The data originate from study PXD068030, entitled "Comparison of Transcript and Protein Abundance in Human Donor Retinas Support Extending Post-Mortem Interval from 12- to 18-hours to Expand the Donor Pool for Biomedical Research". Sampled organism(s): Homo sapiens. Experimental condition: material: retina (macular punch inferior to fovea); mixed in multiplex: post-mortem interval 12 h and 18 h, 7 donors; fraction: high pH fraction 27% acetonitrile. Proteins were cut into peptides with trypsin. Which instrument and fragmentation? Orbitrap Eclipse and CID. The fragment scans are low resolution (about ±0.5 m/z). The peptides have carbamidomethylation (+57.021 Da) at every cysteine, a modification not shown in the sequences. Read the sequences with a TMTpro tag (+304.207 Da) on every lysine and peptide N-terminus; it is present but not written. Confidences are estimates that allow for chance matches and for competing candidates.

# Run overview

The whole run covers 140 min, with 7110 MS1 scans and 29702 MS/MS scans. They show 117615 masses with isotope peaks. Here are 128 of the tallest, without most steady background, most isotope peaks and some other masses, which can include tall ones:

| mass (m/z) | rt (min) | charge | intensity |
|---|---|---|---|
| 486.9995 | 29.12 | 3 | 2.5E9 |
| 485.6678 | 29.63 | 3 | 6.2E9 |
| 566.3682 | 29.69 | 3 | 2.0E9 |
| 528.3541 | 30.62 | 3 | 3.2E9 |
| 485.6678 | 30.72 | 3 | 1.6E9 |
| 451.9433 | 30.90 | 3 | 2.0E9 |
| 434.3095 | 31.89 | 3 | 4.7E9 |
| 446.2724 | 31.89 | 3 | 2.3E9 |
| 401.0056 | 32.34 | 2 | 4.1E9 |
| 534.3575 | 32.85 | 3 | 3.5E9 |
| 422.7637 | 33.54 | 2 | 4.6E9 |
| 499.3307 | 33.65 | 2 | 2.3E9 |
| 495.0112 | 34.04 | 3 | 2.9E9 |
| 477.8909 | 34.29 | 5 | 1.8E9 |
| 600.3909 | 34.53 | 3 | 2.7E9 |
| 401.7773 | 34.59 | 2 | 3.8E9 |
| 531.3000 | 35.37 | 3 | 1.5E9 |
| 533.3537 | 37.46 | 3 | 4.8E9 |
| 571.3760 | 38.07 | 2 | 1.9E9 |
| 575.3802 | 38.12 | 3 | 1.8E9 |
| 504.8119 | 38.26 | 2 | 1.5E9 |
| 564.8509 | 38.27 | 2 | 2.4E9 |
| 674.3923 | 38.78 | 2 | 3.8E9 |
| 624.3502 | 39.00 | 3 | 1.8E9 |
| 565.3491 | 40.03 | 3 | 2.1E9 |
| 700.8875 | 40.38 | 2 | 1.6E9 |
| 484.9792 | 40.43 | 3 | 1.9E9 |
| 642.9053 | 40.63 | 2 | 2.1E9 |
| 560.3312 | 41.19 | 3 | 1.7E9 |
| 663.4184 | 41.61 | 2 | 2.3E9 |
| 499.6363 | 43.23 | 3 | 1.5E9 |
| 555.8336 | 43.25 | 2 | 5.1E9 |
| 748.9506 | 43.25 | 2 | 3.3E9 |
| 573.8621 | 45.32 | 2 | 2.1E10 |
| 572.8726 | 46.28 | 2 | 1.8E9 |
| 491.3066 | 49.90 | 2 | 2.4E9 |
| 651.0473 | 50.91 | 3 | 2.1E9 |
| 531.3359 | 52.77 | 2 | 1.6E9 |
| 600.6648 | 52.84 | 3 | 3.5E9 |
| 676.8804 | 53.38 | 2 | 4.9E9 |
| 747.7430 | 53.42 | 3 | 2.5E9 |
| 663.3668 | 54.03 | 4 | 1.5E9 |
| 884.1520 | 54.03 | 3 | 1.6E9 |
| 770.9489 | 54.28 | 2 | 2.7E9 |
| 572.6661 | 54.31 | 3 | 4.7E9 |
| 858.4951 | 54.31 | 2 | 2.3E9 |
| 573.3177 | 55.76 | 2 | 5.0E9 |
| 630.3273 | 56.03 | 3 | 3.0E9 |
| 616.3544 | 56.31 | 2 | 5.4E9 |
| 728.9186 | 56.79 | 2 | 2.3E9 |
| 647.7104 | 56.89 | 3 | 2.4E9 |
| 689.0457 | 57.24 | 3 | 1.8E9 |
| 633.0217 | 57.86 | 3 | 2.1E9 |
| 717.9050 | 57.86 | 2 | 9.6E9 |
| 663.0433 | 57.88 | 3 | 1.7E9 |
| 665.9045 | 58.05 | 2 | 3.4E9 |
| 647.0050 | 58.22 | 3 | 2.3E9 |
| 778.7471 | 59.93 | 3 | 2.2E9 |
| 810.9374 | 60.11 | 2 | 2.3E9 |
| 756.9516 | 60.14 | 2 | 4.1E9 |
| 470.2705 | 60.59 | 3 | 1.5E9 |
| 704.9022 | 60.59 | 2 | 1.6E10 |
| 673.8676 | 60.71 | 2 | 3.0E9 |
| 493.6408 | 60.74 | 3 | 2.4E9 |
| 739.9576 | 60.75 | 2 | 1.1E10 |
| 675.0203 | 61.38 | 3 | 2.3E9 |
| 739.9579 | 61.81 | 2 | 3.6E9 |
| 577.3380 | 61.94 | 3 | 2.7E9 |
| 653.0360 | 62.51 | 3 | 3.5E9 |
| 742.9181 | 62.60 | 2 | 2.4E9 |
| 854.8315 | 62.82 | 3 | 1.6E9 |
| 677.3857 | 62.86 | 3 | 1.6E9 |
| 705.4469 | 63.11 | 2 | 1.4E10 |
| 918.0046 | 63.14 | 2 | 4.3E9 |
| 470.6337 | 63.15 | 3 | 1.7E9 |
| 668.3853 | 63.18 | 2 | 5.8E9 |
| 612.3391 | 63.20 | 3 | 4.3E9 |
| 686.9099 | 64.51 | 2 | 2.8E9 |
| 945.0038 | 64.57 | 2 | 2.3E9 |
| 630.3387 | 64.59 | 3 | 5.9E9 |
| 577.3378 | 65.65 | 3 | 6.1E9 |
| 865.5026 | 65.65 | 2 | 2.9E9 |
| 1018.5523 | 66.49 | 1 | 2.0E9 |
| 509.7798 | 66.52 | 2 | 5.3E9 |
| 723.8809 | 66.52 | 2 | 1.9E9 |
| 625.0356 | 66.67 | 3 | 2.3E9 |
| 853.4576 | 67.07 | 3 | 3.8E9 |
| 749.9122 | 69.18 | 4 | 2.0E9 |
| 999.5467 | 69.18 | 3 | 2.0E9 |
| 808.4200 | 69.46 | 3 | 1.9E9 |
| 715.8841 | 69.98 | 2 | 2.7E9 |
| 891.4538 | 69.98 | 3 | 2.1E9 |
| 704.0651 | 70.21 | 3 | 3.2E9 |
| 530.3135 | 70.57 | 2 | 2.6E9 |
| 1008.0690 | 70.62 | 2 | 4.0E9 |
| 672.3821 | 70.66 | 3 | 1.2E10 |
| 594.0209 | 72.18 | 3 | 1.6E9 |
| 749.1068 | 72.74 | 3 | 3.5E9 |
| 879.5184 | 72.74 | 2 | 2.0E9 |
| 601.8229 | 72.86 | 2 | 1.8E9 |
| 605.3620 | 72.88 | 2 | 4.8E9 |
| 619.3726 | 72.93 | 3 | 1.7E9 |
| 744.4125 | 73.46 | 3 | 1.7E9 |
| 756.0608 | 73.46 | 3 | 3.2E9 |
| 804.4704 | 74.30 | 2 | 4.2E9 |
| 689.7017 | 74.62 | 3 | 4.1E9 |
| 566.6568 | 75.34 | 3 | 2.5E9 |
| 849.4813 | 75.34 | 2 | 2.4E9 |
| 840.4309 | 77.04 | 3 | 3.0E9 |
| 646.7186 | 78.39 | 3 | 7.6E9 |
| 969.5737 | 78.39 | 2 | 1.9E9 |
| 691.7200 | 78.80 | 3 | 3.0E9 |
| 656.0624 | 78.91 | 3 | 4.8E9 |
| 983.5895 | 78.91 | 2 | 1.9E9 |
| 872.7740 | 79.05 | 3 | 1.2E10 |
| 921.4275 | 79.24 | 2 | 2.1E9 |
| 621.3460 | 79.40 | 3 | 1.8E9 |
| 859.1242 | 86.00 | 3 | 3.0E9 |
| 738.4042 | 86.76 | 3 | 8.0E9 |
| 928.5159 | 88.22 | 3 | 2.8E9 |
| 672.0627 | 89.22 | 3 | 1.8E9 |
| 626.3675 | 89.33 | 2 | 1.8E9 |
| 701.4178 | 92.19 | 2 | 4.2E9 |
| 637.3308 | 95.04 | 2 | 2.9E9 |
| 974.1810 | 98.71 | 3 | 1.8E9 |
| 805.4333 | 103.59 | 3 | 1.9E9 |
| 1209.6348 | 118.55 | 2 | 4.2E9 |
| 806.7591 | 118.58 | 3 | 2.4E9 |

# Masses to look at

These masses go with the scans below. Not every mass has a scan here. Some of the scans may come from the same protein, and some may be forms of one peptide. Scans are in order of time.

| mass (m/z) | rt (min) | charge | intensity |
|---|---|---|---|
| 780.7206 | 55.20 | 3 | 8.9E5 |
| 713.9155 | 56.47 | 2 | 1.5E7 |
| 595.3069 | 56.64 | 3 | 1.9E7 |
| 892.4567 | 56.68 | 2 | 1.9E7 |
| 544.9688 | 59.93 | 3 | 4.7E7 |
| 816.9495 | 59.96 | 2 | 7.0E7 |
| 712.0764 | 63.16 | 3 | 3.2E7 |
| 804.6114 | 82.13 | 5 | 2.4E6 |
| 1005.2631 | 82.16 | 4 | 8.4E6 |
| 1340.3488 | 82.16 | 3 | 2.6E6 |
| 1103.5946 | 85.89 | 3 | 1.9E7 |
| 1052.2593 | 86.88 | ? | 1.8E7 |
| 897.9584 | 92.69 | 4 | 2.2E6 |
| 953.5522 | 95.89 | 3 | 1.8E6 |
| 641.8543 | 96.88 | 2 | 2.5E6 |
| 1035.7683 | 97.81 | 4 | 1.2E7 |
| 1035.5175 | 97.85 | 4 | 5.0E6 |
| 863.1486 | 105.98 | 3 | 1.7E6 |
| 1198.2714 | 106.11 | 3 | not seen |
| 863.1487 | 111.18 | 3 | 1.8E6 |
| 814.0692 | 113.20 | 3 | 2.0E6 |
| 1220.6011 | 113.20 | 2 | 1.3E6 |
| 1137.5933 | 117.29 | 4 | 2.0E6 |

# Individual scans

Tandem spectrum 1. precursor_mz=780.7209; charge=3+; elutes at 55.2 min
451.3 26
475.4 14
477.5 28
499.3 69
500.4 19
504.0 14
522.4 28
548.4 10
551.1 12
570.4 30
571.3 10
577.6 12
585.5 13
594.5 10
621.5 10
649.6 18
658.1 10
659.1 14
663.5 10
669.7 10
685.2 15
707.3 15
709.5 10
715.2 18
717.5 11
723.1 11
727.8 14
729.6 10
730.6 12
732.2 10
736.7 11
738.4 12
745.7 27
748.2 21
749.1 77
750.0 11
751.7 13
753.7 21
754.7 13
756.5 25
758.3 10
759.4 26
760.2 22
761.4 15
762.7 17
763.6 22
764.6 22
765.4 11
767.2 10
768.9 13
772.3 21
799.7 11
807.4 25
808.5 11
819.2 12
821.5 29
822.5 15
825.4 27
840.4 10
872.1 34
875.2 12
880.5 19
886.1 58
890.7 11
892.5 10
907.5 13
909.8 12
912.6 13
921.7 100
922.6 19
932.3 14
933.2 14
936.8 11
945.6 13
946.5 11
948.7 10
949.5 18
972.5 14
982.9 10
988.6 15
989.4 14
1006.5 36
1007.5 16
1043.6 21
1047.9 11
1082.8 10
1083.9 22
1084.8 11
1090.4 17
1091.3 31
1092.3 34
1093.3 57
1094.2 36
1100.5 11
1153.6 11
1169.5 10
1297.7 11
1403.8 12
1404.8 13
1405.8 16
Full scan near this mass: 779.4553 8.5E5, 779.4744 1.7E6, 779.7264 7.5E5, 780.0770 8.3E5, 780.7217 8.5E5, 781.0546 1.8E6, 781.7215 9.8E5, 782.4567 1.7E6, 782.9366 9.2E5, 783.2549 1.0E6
Proposed peptide: GN(+0.98)FGGSFAGSFGGAGGHAPGVAR, probability 95%
Protein: Heterogeneous nuclear ribonucleoprotein M (HNRNPM, P52272)
Peak labels: 921.7 (b18(2+)), 499.3 (y5), 886.1 (b17(2+)), 1006.5 (y12), 570.4 (y6), 821.5 (y9), 825.4 (b6), 807.4 (b6-H2O), 1043.6 (b8), 500.4 (y5+i), 649.6 (y15(2+)), 949.5 (y11), 1007.5 (y12+i), 707.3 (y7), 822.5 (y9+i), 972.5 (b7), 475.4 (y11(2+)), 504.0 (y12(2+)), 577.6 (y13(2+)), 738.4 (b5), 1153.6 (y13), 1297.7 (y15), 1100.5 (b9), 1047.9 (b21(2+)), 892.5 (y10), 571.3 (y6+i), 758.3 (y17(2+))

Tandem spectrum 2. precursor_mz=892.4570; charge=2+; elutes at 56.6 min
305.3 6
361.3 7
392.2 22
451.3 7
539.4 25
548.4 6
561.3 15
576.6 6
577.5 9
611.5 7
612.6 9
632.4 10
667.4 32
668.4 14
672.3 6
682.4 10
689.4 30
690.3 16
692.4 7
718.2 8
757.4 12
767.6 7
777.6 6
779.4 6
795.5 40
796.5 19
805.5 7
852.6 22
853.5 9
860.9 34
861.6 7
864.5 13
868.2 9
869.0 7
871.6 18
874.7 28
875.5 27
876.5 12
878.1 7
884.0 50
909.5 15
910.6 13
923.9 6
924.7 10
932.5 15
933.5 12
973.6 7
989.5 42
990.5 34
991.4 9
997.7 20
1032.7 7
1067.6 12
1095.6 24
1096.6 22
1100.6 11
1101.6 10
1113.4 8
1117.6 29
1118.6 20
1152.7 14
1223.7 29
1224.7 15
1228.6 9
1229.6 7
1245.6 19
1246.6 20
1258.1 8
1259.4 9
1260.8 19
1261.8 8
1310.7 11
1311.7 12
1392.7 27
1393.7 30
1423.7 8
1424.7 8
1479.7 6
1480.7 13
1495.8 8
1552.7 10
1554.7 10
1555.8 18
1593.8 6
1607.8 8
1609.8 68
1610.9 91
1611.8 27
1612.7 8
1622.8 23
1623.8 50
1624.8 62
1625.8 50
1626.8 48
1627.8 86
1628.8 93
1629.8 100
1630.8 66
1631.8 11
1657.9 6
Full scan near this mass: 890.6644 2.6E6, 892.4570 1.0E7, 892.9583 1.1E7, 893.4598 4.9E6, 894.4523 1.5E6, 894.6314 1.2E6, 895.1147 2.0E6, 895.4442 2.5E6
Proposed peptide: SFQQGGWGASLADR, probability 99%
Protein: Isoamyl acetate-hydrolyzing esterase 1 homolog (IAH1, Q2TAA2)
Peak labels: 1609.8 (b13), 989.5 (y10), 795.5 (b4), 667.4 (b3), 689.4 (y7), 1223.7 (b9), 1117.6 (y11), 1392.7 (y13), 539.4 (b2), 1095.6 (b7), 392.2 (b1), 852.6 (b5), 1118.6 (y11+i), 796.5 (b4+i), 1245.6 (y12), 690.3 (y7+i), 1224.7 (b9+i), 909.5 (b6), 561.3 (y5), 932.5 (y9), 668.4 (b3+i), 1152.7 (b8), 1067.6 (a7), 1100.6 (y11-NH3), 1310.7 (b10), 632.4 (y6), 1228.6 (y12-NH3), 853.5 (b5+i), 1423.7 (b11), 1424.7 (b11+i), 361.3 (y3), 767.6 (a4), 1229.6 (y12-NH3+i), 672.3 (y7-NH3)

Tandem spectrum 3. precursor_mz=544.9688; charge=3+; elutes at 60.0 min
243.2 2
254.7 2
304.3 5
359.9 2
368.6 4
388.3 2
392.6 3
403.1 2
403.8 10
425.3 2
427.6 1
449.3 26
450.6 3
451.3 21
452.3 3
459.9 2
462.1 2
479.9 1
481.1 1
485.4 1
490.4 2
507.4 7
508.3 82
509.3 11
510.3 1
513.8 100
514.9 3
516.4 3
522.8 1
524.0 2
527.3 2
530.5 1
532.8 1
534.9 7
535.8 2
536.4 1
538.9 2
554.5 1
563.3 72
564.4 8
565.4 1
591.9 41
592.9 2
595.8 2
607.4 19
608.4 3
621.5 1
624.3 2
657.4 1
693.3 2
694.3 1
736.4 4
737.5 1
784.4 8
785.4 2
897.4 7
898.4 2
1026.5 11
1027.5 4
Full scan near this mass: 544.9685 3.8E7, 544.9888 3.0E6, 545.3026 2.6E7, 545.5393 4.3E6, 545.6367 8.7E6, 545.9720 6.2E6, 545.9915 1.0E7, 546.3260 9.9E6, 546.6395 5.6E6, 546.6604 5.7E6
Proposed peptide: GDFCIEVGK, probability 99%
Protein: Nucleoside diphosphate kinase 3 (NME3, Q13232)
Peak labels: 513.8 (b6(2+)), 508.3 (y2), 563.3 (b7(2+)), 591.9 (b8(2+)), 449.3 (a2 or b5(2+)), 451.3 (y1), 607.4 (y3), 1026.5 (b6), 509.3 (y2+i), 784.4 (b4), 897.4 (b5), 304.3 (y3(2+)), 736.4 (y4), 368.6 (y4(2+)), 1027.5 (b6+i), 452.3 (y1+i), 608.4 (y3+i), 392.6 (b4(2+)), 425.3 (y5(2+)), 359.9 (y4-H2O(2+)), 898.4 (b5+i), 254.7 (y2(2+)), 785.4 (b4+i), 737.5 (y4+i)

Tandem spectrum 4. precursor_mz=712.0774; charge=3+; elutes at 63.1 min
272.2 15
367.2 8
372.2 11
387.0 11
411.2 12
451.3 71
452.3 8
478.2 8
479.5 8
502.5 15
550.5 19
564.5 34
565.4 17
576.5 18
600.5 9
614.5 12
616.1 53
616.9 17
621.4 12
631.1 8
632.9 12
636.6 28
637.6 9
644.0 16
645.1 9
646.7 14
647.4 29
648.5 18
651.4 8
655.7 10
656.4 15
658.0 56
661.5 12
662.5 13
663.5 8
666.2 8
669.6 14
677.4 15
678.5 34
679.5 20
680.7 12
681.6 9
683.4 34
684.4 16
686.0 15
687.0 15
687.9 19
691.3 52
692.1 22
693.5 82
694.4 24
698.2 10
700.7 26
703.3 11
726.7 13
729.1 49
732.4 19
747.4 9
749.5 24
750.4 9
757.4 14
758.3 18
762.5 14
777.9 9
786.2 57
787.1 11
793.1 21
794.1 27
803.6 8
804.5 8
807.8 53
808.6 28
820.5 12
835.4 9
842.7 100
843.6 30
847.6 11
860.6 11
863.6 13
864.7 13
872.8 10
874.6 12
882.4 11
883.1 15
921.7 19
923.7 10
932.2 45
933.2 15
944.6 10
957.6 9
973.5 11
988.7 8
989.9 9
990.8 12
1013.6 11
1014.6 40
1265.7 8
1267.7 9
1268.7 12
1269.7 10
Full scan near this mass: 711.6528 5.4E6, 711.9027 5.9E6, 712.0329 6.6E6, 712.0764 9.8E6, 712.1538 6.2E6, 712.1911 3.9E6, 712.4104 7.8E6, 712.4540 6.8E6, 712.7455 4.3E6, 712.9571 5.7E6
Proposed peptide: QHIPLEEYAANLK, probability 99%
Protein: Isoamyl acetate-hydrolyzing esterase 1 homolog (IAH1, Q2TAA2)
Peak labels: 842.7 (b12(2+)), 693.5 (b9(2+)), 451.3 (y1), 786.2 (b11(2+)), 658.0 (b8(2+)), 729.1 (b10(2+)), 564.5 (y2), 683.4 (b3), 678.5 (y3), 749.5 (y4), 732.4 (y4-NH3), 576.5 (b7(2+)), 565.4 (y2+i), 684.4 (b3+i), 762.5 (b4-H2O), 621.4 (y8(2+)), 820.5 (y5), 750.4 (y4+i), 452.3 (y1+i)

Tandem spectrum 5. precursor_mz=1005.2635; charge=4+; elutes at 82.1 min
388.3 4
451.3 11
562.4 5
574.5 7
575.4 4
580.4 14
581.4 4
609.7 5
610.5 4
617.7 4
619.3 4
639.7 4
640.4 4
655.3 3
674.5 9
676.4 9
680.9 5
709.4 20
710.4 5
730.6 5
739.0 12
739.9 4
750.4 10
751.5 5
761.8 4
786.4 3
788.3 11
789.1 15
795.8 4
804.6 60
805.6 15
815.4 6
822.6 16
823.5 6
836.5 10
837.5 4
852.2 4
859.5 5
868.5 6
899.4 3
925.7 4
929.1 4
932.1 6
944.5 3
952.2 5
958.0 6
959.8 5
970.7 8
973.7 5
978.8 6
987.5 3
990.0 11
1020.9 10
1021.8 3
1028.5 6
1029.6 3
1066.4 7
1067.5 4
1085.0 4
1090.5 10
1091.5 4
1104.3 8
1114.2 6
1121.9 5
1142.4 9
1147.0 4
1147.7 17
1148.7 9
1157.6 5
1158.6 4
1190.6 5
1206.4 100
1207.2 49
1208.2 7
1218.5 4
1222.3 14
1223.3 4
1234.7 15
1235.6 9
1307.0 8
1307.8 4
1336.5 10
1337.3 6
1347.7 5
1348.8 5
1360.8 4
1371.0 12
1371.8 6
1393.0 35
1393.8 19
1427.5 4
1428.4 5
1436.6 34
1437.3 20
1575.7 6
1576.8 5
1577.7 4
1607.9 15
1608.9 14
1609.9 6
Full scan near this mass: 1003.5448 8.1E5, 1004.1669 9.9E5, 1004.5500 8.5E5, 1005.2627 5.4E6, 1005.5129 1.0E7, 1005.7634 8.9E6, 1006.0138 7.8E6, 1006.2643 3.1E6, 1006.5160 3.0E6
Proposed peptide: DIYYNNMEEVCGGEKPYLSPDILEEK, probability 99%
Protein: Atlastin-3 (ATL3, Q6DD88)
Peak labels: 1206.4 (b15(2+)), 804.6 (y11(2+)), 1393.0 (b18(2+)), 1436.6 (b19(2+)), 709.4 (y3), 1147.7 (y7), 822.6 (y4), 1607.9 (y11), 1234.7 (y8), 1608.9 (y11+i), 1222.3 (y16(2+)), 580.4 (y2), 739.0 (b9(2+)), 990.0 (b14(2+)), 451.3 (y1), 1336.5 (y18(2+) or b17(2+)), 1020.9 (y12(2+)), 1142.4 (y15(2+)), 674.5 (y9(2+) or b8(2+)), 1235.6 (y8+i), 1148.7 (y7+i), 823.5 (y4+i), 1575.7 (b10), 1576.8 (b10+i), 859.5 (b4), 710.4 (y3+i), 562.4 (y2-H2O), 1218.5 (b7), 581.4 (y2+i)

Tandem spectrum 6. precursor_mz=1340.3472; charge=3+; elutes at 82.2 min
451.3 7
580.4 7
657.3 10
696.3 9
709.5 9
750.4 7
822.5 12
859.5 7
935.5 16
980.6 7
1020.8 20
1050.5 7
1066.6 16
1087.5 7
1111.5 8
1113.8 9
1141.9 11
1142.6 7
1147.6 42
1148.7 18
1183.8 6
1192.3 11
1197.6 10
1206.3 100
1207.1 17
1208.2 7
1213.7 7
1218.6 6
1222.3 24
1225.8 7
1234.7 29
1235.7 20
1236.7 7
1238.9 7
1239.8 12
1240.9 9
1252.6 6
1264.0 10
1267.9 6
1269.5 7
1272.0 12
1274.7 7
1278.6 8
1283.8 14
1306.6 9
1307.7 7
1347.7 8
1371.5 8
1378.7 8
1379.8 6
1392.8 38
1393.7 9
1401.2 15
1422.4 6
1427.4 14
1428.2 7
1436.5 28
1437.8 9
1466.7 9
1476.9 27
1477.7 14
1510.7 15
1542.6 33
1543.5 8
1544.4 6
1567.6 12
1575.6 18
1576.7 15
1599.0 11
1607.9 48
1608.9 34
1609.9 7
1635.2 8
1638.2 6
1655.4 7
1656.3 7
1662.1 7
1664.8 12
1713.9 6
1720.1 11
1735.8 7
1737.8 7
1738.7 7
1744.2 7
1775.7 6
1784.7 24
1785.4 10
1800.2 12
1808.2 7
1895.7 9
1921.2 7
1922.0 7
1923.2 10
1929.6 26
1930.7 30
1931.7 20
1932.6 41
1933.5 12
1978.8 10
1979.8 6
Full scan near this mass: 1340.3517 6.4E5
Proposed peptide: DIYYNNMEEVCGGEKPYLSPDILEEK selected as M+1, probability 98%
Protein: Atlastin-3 (ATL3, Q6DD88)
Peak labels: 1206.3 (b15(2+)), 1607.9 (y11), 1147.6 (y7), 1392.8 (b18(2+)), 1608.9 (y11+i), 1542.6 (b21(2+)), 1234.7 (y8), 1436.5 (b19(2+)), 1222.3 (y16(2+)), 1784.7 (b25(2+)), 1020.8 (y12(2+)), 1235.7 (y8+i), 1575.6 (b10), 1148.7 (y7+i), 935.5 (y5), 1401.2 (y19(2+)), 1576.7 (b10+i), 1510.7 (y10), 1427.4 (b19-H2O(2+)), 1800.2 (y25(2+)), 822.5 (y4), 1272.0 (y17(2+)), 1720.1 (b24(2+)), 1599.0 (b22(2+)), 1978.8 (b14), 1466.7 (y20(2+)), 709.5 (y3), 1113.8 (y14(2+)), 696.3 (b3), 451.3 (y1), 1662.1 (y23(2+)), 580.4 (y2), 1735.8 (b11), 1087.5 (b6), 1050.5 (y6), 1655.4 (b23(2+)), 859.5 (b4), 1218.6 (b7), 1979.8 (b14+i)

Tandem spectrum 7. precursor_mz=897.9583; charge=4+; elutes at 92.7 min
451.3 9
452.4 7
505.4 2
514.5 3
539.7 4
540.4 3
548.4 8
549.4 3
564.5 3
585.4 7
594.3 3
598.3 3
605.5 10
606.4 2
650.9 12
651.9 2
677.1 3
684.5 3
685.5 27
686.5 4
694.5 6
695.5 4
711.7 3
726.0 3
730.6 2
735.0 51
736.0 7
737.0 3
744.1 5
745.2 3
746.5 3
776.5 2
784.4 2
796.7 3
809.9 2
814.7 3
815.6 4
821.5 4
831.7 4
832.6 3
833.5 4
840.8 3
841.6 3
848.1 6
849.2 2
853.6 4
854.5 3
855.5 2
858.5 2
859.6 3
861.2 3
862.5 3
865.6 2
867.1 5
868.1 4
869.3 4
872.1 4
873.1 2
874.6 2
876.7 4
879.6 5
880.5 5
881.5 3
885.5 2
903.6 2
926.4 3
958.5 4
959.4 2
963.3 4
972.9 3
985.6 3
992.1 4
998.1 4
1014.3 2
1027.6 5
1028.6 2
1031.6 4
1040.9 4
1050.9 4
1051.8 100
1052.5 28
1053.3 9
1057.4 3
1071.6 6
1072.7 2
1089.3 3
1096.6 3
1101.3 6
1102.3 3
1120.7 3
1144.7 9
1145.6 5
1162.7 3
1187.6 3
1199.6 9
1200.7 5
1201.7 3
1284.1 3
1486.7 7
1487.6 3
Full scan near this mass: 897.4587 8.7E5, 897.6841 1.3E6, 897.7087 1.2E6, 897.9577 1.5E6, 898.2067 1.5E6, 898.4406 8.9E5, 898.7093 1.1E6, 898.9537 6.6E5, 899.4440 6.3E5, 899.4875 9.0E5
Proposed peptide: CFNEATCISVPPVDGYVMVLQPEEPK selected as M+1, probability 99%
Protein: Calsyntenin-1 (CLSTN1, O94985)
Peak labels: 1051.8 (y16(2+)), 735.0 (b10-H2O(2+)), 685.5 (b9-H2O(2+)), 650.9 (b8(2+)), 1144.7 (y7), 451.3 (y1), 548.4 (y2), 1486.7 (b10), 1027.6 (b6), 1145.6 (y7+i), 1031.6 (y6), 1487.6 (b10+i), 926.4 (b5), 1187.6 (b7), 549.4 (y2+i), 885.5 (y5-H2O), 903.6 (y5), 1028.6 (b6+i)

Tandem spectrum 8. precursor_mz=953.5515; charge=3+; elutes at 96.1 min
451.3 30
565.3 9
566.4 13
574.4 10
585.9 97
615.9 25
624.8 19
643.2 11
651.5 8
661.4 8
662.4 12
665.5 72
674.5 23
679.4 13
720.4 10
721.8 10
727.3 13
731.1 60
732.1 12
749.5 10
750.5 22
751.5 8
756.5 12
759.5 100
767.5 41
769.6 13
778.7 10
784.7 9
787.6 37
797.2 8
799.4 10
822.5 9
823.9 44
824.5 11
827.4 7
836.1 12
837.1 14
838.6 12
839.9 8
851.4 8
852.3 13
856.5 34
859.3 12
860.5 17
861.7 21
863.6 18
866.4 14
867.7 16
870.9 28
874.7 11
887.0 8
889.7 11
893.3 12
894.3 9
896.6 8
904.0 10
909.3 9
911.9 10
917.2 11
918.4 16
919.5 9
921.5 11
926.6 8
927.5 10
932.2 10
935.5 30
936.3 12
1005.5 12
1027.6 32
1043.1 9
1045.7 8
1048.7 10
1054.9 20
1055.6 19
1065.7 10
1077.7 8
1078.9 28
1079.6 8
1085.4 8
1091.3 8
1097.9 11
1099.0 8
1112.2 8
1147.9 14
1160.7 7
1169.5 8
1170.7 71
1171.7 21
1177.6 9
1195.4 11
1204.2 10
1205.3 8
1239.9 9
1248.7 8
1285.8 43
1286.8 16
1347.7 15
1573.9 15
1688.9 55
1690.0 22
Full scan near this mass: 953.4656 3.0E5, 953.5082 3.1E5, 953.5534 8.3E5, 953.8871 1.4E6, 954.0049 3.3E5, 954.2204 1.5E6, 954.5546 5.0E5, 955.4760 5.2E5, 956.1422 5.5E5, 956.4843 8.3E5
Proposed peptide: GIVTENDNTVLLDPPLIALDK, probability 99%
Protein: Calsyntenin-1 (CLSTN1, O94985)
Peak labels: 585.9 (y8(2+)), 665.5 (b10-H2O(2+)), 1170.7 (y8), 731.1 (b11(2+)), 1688.9 (b13), 1285.8 (y9), 787.6 (b12(2+)), 856.5 (y13(2+)), 451.3 (y1), 674.5 (b10(2+)), 750.5 (y4), 1690.0 (b13+i), 1171.7 (y8+i), 863.6 (y5), 1286.8 (y9+i), 1573.9 (b12), 1347.7 (b10), 679.4 (y3), 566.4 (y2), 662.4 (y3-NH3), 756.5 (y11(2+)), 574.4 (b3), 751.5 (y4+i), 1248.7 (b9), 661.4 (y3-H2O)

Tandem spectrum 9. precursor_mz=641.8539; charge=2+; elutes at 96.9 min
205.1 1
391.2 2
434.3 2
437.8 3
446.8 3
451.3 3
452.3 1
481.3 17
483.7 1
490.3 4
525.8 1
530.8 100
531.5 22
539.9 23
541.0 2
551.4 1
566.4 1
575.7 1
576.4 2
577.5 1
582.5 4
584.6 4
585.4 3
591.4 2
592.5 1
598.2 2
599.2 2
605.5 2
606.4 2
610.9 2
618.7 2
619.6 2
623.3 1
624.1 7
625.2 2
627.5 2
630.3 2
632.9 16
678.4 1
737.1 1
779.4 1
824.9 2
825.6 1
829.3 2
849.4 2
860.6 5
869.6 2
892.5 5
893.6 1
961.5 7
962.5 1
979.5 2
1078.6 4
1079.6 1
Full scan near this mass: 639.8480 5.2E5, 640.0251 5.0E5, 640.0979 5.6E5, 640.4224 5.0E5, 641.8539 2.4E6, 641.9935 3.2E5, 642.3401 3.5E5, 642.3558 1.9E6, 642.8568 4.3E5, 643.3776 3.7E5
Proposed peptide: EPFTISVW, probability 99%
Protein: Calsyntenin-1 (CLSTN1, O94985)
Peak labels: 531.5 (b2), 632.9 (precursor-H2O(2+)), 961.5 (b6-H2O), 892.5 (b5), 1078.6 (b7), 979.5 (b6), 391.2 (y3), 962.5 (b6-H2O+i), 1079.6 (b7+i), 893.6 (b5+i)

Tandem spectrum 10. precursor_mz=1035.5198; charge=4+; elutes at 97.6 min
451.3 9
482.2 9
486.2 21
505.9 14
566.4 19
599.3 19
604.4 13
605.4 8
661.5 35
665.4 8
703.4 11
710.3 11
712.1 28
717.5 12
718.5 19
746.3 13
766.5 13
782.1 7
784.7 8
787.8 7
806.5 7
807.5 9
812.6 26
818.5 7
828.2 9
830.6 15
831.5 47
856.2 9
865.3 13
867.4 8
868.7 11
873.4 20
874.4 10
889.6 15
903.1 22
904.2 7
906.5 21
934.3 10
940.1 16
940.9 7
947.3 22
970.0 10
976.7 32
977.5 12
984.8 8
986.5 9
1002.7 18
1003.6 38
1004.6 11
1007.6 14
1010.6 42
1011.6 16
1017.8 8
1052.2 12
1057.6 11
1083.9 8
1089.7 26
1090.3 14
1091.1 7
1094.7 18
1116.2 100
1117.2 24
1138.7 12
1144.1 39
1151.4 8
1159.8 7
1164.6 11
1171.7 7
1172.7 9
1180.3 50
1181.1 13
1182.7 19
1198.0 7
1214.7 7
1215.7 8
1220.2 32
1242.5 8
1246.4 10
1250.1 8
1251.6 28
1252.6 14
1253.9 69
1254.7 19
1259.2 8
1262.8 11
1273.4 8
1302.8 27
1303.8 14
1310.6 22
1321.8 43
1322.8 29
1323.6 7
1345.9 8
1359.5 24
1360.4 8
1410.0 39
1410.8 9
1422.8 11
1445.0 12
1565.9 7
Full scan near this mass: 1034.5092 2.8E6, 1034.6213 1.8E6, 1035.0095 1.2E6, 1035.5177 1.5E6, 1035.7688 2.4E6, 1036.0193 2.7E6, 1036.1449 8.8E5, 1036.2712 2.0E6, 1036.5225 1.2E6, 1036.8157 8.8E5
Proposed peptide: VEAVDADCSPQFSQICSYEIITPDVPFTVDK, probability 99%
Protein: Calsyntenin-1 (CLSTN1, O94985)
Peak labels: 1321.8 (y9), 1010.6 (y6), 1410.0 (b22(2+)), 661.5 (y9(2+)), 976.7 (b15(2+)), 1322.8 (y9+i), 712.1 (y10(2+)), 1251.6 (b9), 1302.8 (b20(2+)), 1359.5 (b21(2+)), 566.4 (y2), 1094.7 (y16(2+)), 1011.6 (y6+i), 889.6 (b6), 505.9 (y6(2+)), 1252.6 (b9+i), 604.4 (b3), 766.5 (y4), 1445.0 (y22(2+)), 703.4 (b4), 1422.8 (y10), 1164.6 (b8), 1246.4 (b19(2+)), 451.3 (y1), 986.5 (b7-H2O), 1172.7 (b18-H2O(2+)), 665.4 (y3), 1151.4 (y17(2+)), 818.5 (b5)

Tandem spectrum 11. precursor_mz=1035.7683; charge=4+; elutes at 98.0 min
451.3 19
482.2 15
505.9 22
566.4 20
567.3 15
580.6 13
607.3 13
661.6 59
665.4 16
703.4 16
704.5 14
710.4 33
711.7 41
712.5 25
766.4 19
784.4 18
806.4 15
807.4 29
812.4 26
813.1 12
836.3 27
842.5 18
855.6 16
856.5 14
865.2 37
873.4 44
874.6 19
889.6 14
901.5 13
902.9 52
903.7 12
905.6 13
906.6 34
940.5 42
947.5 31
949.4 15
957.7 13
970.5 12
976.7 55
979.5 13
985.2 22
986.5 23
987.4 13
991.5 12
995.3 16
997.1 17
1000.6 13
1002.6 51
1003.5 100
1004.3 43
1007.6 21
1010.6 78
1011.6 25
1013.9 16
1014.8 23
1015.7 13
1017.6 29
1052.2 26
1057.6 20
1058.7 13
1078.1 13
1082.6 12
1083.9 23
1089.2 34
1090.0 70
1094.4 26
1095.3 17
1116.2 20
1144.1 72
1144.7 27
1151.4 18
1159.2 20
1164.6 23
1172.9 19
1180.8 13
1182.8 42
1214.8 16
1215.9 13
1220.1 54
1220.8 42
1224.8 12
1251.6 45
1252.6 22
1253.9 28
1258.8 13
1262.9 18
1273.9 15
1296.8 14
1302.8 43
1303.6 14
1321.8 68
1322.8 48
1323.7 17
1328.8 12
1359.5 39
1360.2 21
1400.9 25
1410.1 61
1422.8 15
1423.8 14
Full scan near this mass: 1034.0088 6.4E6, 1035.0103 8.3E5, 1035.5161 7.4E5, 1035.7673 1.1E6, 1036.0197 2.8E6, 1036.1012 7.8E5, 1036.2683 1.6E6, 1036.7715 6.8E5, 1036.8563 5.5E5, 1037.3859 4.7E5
Proposed peptide: VEAVDADCSPQFSQICSYEIITPDVPFTVDK selected as M+1, probability 98%
Protein: Calsyntenin-1 (CLSTN1, O94985)
Peak labels: 1010.6 (y6), 1321.8 (y9), 1410.1 (b22(2+)), 661.6 (y9(2+)), 976.7 (b15(2+)), 1322.8 (y9+i), 1251.6 (b9), 1302.8 (b20(2+)), 1359.5 (b21(2+)), 1011.6 (y6+i), 1164.6 (b8), 1014.8 (y15(2+)), 1252.6 (b9+i), 566.4 (y2), 766.4 (y4), 451.3 (y1), 1151.4 (y17(2+)), 665.4 (y3), 703.4 (b4), 1422.8 (y10), 889.6 (b6 or y13(2+)), 1423.8 (y10+i), 1258.8 (y19(2+)), 1224.8 (y8)

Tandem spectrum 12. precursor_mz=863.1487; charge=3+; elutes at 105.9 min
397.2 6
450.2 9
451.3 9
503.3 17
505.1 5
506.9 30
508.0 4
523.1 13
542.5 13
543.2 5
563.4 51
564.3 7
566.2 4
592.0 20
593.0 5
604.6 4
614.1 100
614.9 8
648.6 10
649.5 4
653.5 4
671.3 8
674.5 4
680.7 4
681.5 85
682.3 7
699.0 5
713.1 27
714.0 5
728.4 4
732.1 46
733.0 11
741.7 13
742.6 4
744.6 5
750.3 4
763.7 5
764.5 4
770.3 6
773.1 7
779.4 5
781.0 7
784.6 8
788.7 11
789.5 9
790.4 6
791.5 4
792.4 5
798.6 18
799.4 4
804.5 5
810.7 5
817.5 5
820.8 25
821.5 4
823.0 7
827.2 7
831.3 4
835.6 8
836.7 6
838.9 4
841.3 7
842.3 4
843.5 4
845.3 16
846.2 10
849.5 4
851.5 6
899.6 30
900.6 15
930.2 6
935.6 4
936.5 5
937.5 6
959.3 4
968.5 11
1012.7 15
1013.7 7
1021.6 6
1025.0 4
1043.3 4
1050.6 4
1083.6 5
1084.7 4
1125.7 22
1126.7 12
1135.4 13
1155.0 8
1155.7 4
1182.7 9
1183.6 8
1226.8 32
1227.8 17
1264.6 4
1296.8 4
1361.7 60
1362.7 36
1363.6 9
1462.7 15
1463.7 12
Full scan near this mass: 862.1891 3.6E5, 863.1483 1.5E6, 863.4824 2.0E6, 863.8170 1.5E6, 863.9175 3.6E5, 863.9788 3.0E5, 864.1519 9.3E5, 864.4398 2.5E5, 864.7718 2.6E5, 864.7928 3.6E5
Proposed peptide: VVPLADIITPN(+0.98)QFEAELLSGR, probability 70%; or VVPLADIITPNQ(+0.98)FEAELLSGR, probability 25%
Protein: Pyridoxal kinase (PDXK, O00764)
Peak labels (top candidate): 614.1 (b9(2+)), 681.5 (y12(2+)), 1361.7 (y12), 563.4 (b8(2+)), 732.1 (y13(2+)), 1362.7 (y12+i), 1226.8 (b9), 899.6 (b6), 506.9 (b7(2+)), 1125.7 (b8), 1227.8 (b9+i), 503.3 (b2), 845.3 (y15(2+)), 1462.7 (y13), 1012.7 (b7), 900.6 (b6+i), 1135.4 (b18(2+)), 1463.7 (y13+i), 1126.7 (b8+i), 788.7 (y14(2+)), 784.6 (b5), 1013.7 (b7+i), 1021.6 (y9), 674.5 (y6), 1264.6 (y11), 728.4 (y7-NH3)

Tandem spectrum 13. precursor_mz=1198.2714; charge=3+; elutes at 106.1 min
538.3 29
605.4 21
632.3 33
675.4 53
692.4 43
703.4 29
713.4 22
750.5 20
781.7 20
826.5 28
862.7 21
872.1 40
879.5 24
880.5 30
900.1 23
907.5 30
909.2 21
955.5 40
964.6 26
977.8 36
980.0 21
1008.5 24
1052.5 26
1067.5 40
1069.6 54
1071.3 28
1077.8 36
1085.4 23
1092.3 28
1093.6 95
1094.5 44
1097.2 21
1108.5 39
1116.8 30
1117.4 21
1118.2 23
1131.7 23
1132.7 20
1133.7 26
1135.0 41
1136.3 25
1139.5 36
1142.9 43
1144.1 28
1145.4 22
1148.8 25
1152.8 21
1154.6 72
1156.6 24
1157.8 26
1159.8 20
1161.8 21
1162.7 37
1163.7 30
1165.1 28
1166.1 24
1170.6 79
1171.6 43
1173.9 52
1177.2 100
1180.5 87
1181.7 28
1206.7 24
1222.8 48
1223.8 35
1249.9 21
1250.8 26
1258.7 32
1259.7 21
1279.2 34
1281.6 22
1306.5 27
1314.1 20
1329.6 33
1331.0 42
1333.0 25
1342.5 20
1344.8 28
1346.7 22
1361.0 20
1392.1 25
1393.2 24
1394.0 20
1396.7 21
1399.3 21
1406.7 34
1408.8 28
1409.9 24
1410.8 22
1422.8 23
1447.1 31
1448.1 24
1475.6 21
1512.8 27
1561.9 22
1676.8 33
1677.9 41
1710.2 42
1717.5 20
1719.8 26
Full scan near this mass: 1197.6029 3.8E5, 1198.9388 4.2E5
Proposed peptide: GIEVSSSELGM(+15.99)TFTGVDTMASYEEVLHLLR selected as M+1, probability 98%
Protein: Calsyntenin-1 (CLSTN1, O94985)
Peak labels: 1093.6 (b8), 1094.5 (b8+i), 1677.9 (y14+i), 1077.8 (y29(3+)), 1676.8 (y14), 1329.6 (y11), 1258.7 (y10), 538.3 (y4), 703.4 (b4), 1165.1 (y20(2+)), 964.6 (b7), 1008.5 (y8), 1206.7 (b9), 879.5 (y7), 1561.9 (y13), 909.2 (b15(2+)), 1259.7 (y10+i), 750.5 (y6)

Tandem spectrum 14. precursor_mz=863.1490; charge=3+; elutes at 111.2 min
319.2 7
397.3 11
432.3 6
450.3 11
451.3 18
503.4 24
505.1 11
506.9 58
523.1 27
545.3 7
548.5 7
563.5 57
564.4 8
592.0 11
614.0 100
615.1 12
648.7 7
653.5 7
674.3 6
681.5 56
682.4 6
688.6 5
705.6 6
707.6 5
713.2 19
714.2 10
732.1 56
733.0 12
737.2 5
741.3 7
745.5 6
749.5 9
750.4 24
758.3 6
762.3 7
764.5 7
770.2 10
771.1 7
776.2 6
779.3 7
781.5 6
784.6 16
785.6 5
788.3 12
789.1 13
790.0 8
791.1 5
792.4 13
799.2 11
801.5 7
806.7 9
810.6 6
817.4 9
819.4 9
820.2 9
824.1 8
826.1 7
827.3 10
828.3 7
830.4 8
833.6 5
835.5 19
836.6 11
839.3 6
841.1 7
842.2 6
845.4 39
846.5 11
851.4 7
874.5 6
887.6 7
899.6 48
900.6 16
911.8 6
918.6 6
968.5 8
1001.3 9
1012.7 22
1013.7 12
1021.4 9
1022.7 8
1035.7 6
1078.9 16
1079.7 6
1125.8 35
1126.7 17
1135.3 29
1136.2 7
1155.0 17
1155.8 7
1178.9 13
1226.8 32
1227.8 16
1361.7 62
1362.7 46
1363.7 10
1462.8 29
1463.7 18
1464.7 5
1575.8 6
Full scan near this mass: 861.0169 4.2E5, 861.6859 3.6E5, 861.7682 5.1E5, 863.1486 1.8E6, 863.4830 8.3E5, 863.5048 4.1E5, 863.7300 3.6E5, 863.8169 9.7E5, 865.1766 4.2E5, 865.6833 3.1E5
Proposed peptide: VVPLADIITPN(+0.98)QFEAELLSGR, probability 70%; or VVPLADIITPNQ(+0.98)FEAELLSGR, probability 25%
Protein: Pyridoxal kinase (PDXK, O00764)
Peak labels (top candidate): 614.0 (b9(2+)), 1361.7 (y12), 506.9 (b7(2+)), 563.5 (b8(2+)), 681.5 (y12(2+)), 732.1 (y13(2+)), 899.6 (b6), 1362.7 (y12+i), 845.4 (y15(2+)), 1125.8 (b8), 1226.8 (b9), 1135.3 (b18(2+)), 1462.8 (y13), 503.4 (b2), 1012.7 (b7), 1463.7 (y13+i), 1126.7 (b8+i), 1078.9 (b17(2+)), 784.6 (b5), 1227.8 (b9+i), 900.6 (b6+i), 1178.9 (b19(2+)), 788.3 (y14(2+)), 1013.7 (b7+i), 450.3 (b6(2+)), 1021.4 (y9), 319.2 (y3), 653.5 (b10-H2O(2+)), 545.3 (y5), 432.3 (y4), 745.5 (y7), 874.5 (y8), 1575.8 (y14), 674.3 (y6), 785.6 (b5+i)

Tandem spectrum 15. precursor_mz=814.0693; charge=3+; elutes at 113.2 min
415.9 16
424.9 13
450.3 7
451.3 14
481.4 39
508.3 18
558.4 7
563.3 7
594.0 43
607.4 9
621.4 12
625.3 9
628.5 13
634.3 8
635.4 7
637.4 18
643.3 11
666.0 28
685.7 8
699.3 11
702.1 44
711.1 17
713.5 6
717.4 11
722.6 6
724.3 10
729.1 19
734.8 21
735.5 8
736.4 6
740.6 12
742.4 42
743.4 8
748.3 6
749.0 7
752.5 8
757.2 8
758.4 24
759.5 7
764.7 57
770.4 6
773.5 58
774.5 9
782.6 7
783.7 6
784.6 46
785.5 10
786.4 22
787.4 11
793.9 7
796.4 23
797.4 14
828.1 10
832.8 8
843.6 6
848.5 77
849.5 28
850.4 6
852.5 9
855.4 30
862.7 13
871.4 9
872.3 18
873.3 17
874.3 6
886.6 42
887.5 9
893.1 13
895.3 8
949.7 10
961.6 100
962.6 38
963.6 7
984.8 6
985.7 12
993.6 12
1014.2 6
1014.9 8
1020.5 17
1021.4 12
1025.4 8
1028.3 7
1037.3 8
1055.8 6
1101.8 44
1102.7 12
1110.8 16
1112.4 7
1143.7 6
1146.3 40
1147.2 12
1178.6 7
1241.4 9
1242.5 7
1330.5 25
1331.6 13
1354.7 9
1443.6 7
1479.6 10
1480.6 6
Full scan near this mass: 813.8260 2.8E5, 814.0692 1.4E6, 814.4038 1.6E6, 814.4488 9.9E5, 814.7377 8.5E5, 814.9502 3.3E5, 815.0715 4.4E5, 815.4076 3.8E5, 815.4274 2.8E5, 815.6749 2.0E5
Proposed peptide: ETVTILPGASFFSSDESFAM, probability 90%
Protein: Succinyl-CoA:3-ketoacid coenzyme A transferase 1, mitochondrial (OXCT1, P55809)
Peak labels: 961.6 (b6), 848.5 (b5), 784.6 (b12(2+)), 1101.8 (b18-H2O(2+)), 702.1 (b11-H2O(2+)), 594.0 (b9(2+)), 1146.3 (b19(2+)), 481.4 (b6(2+)), 962.6 (b6+i), 849.5 (b5+i), 786.4 (y7), 637.4 (b10(2+)), 711.1 (b11(2+)), 1020.5 (y9), 1110.8 (b18(2+)), 862.7 (b14-H2O(2+)), 628.5 (b10-H2O(2+)), 1021.4 (y9+i), 993.6 (b16(2+)), 699.3 (y6), 787.4 (y7+i), 717.4 (b4-H2O), 828.1 (b13(2+)), 1479.6 (y14), 871.4 (b14(2+)), 735.5 (b4), 1037.3 (b17(2+)), 634.3 (b3), 1480.6 (y14+i)

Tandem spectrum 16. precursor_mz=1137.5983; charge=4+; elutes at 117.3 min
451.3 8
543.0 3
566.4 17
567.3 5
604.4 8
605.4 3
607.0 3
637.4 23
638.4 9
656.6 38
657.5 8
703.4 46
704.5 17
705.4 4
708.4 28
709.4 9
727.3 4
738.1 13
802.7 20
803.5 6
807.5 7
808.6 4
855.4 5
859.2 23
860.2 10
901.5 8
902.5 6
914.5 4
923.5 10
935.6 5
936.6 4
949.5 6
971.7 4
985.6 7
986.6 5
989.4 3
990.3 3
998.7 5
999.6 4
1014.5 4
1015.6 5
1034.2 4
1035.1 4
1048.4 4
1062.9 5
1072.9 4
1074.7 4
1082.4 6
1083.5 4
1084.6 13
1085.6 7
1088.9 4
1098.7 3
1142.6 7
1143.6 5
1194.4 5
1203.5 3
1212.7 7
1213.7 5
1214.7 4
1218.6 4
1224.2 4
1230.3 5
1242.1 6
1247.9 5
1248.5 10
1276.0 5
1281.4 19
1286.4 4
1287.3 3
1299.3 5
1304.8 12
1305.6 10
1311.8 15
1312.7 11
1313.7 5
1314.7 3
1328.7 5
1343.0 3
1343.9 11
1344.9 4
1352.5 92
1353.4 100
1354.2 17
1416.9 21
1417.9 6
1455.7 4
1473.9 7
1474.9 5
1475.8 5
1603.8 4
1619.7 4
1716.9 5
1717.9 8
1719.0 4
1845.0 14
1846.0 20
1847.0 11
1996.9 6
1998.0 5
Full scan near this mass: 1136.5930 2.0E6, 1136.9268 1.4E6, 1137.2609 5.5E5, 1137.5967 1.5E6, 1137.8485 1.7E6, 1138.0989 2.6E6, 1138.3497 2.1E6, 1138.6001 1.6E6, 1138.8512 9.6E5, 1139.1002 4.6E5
Proposed peptide: AIDVPGQVQVYELQPSNLEADQPLQAIMEMGAVAADK, probability 99%
Protein: BAG family molecular chaperone regulator 3 (BAG3, O95817)
Peak labels: 1352.5 (y23(2+)), 703.4 (b4), 656.6 (b10(2+)), 708.4 (y4), 637.4 (y3), 859.2 (b13(2+)), 1846.0 (y31(2+)), 802.7 (b12(2+)), 566.4 (y2), 704.5 (b4+i), 1311.8 (b10), 1845.0 (b14), 738.1 (b11(2+)), 1084.6 (b8), 1312.7 (b10+i), 709.4 (y4+i), 638.4 (y3+i), 604.4 (b3), 451.3 (y1), 807.5 (y5), 1085.6 (b8+i), 985.6 (b7), 1212.7 (b9), 567.3 (y2+i), 1213.7 (b9+i), 935.6 (y7), 986.6 (b7+i), 1716.9 (b13), 808.6 (y5+i), 936.6 (y7+i), 1603.8 (b12), 605.4 (b3+i)

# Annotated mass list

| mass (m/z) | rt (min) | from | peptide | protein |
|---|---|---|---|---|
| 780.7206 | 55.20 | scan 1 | GN(+0.98)FGGSFAGSFGGAGGHAPGVAR | HNRNPM |
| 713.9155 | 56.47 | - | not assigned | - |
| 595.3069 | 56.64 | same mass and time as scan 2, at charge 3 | SFQQGGWGASLADR | IAH1 |
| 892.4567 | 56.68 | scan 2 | SFQQGGWGASLADR | IAH1 |
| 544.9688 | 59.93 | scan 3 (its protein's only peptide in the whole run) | GDFCIEVGK | NME3 (rests on one peptide) |
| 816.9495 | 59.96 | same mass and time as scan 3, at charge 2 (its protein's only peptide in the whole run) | GDFCIEVGK | NME3 (rests on one peptide) |
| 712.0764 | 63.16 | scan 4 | QHIPLEEYAANLK | IAH1 |
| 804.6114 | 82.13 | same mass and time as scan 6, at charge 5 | DIYYNNMEEVCGGEKPYLSPDILEEK selected as M+1 | ATL3 |
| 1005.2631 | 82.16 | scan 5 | DIYYNNMEEVCGGEKPYLSPDILEEK | ATL3 |
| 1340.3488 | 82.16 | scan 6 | DIYYNNMEEVCGGEKPYLSPDILEEK selected as M+1 | ATL3 |
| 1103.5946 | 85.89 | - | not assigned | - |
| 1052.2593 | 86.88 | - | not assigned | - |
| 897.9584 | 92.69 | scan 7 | CFNEATCISVPPVDGYVMVLQPEEPK selected as M+1 | CLSTN1 |
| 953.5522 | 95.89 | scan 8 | GIVTENDNTVLLDPPLIALDK | CLSTN1 |
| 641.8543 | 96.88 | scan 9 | EPFTISVW | CLSTN1 |
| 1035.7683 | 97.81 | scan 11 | VEAVDADCSPQFSQICSYEIITPDVPFTVDK selected as M+1 | CLSTN1 |
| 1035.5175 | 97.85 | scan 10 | VEAVDADCSPQFSQICSYEIITPDVPFTVDK | CLSTN1 |
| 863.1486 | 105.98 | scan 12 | VVPLADIITPN(+0.98)QFEAELLSGR (site uncertain) | PDXK |
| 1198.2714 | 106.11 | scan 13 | GIEVSSSELGM(+15.99)TFTGVDTMASYEEVLHLLR selected as M+1 | CLSTN1 |
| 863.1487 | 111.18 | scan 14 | VVPLADIITPN(+0.98)QFEAELLSGR (site uncertain) | PDXK |
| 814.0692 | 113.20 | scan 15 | ETVTILPGASFFSSDESFAM | OXCT1 |
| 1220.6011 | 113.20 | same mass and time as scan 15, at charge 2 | ETVTILPGASFFSSDESFAM | OXCT1 |
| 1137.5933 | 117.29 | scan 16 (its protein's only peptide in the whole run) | AIDVPGQVQVYELQPSNLEADQPLQAIMEMGAVAADK | BAG3 (rests on one peptide) |

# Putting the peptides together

- Scans 2 and 4: 2 peptides of Isoamyl acetate-hydrolyzing esterase 1 homolog (IAH1, Q2TAA2). These scans cover residues 29-42 and 100-112 of its 248 residues.
- Scans 7, 8, 9, 10, 11 and 13: 5 peptides of Calsyntenin-1 (CLSTN1, O94985). These scans cover residues 44-64, 185-215, 384-391, 629-654 and 747-776 of its 981 residues.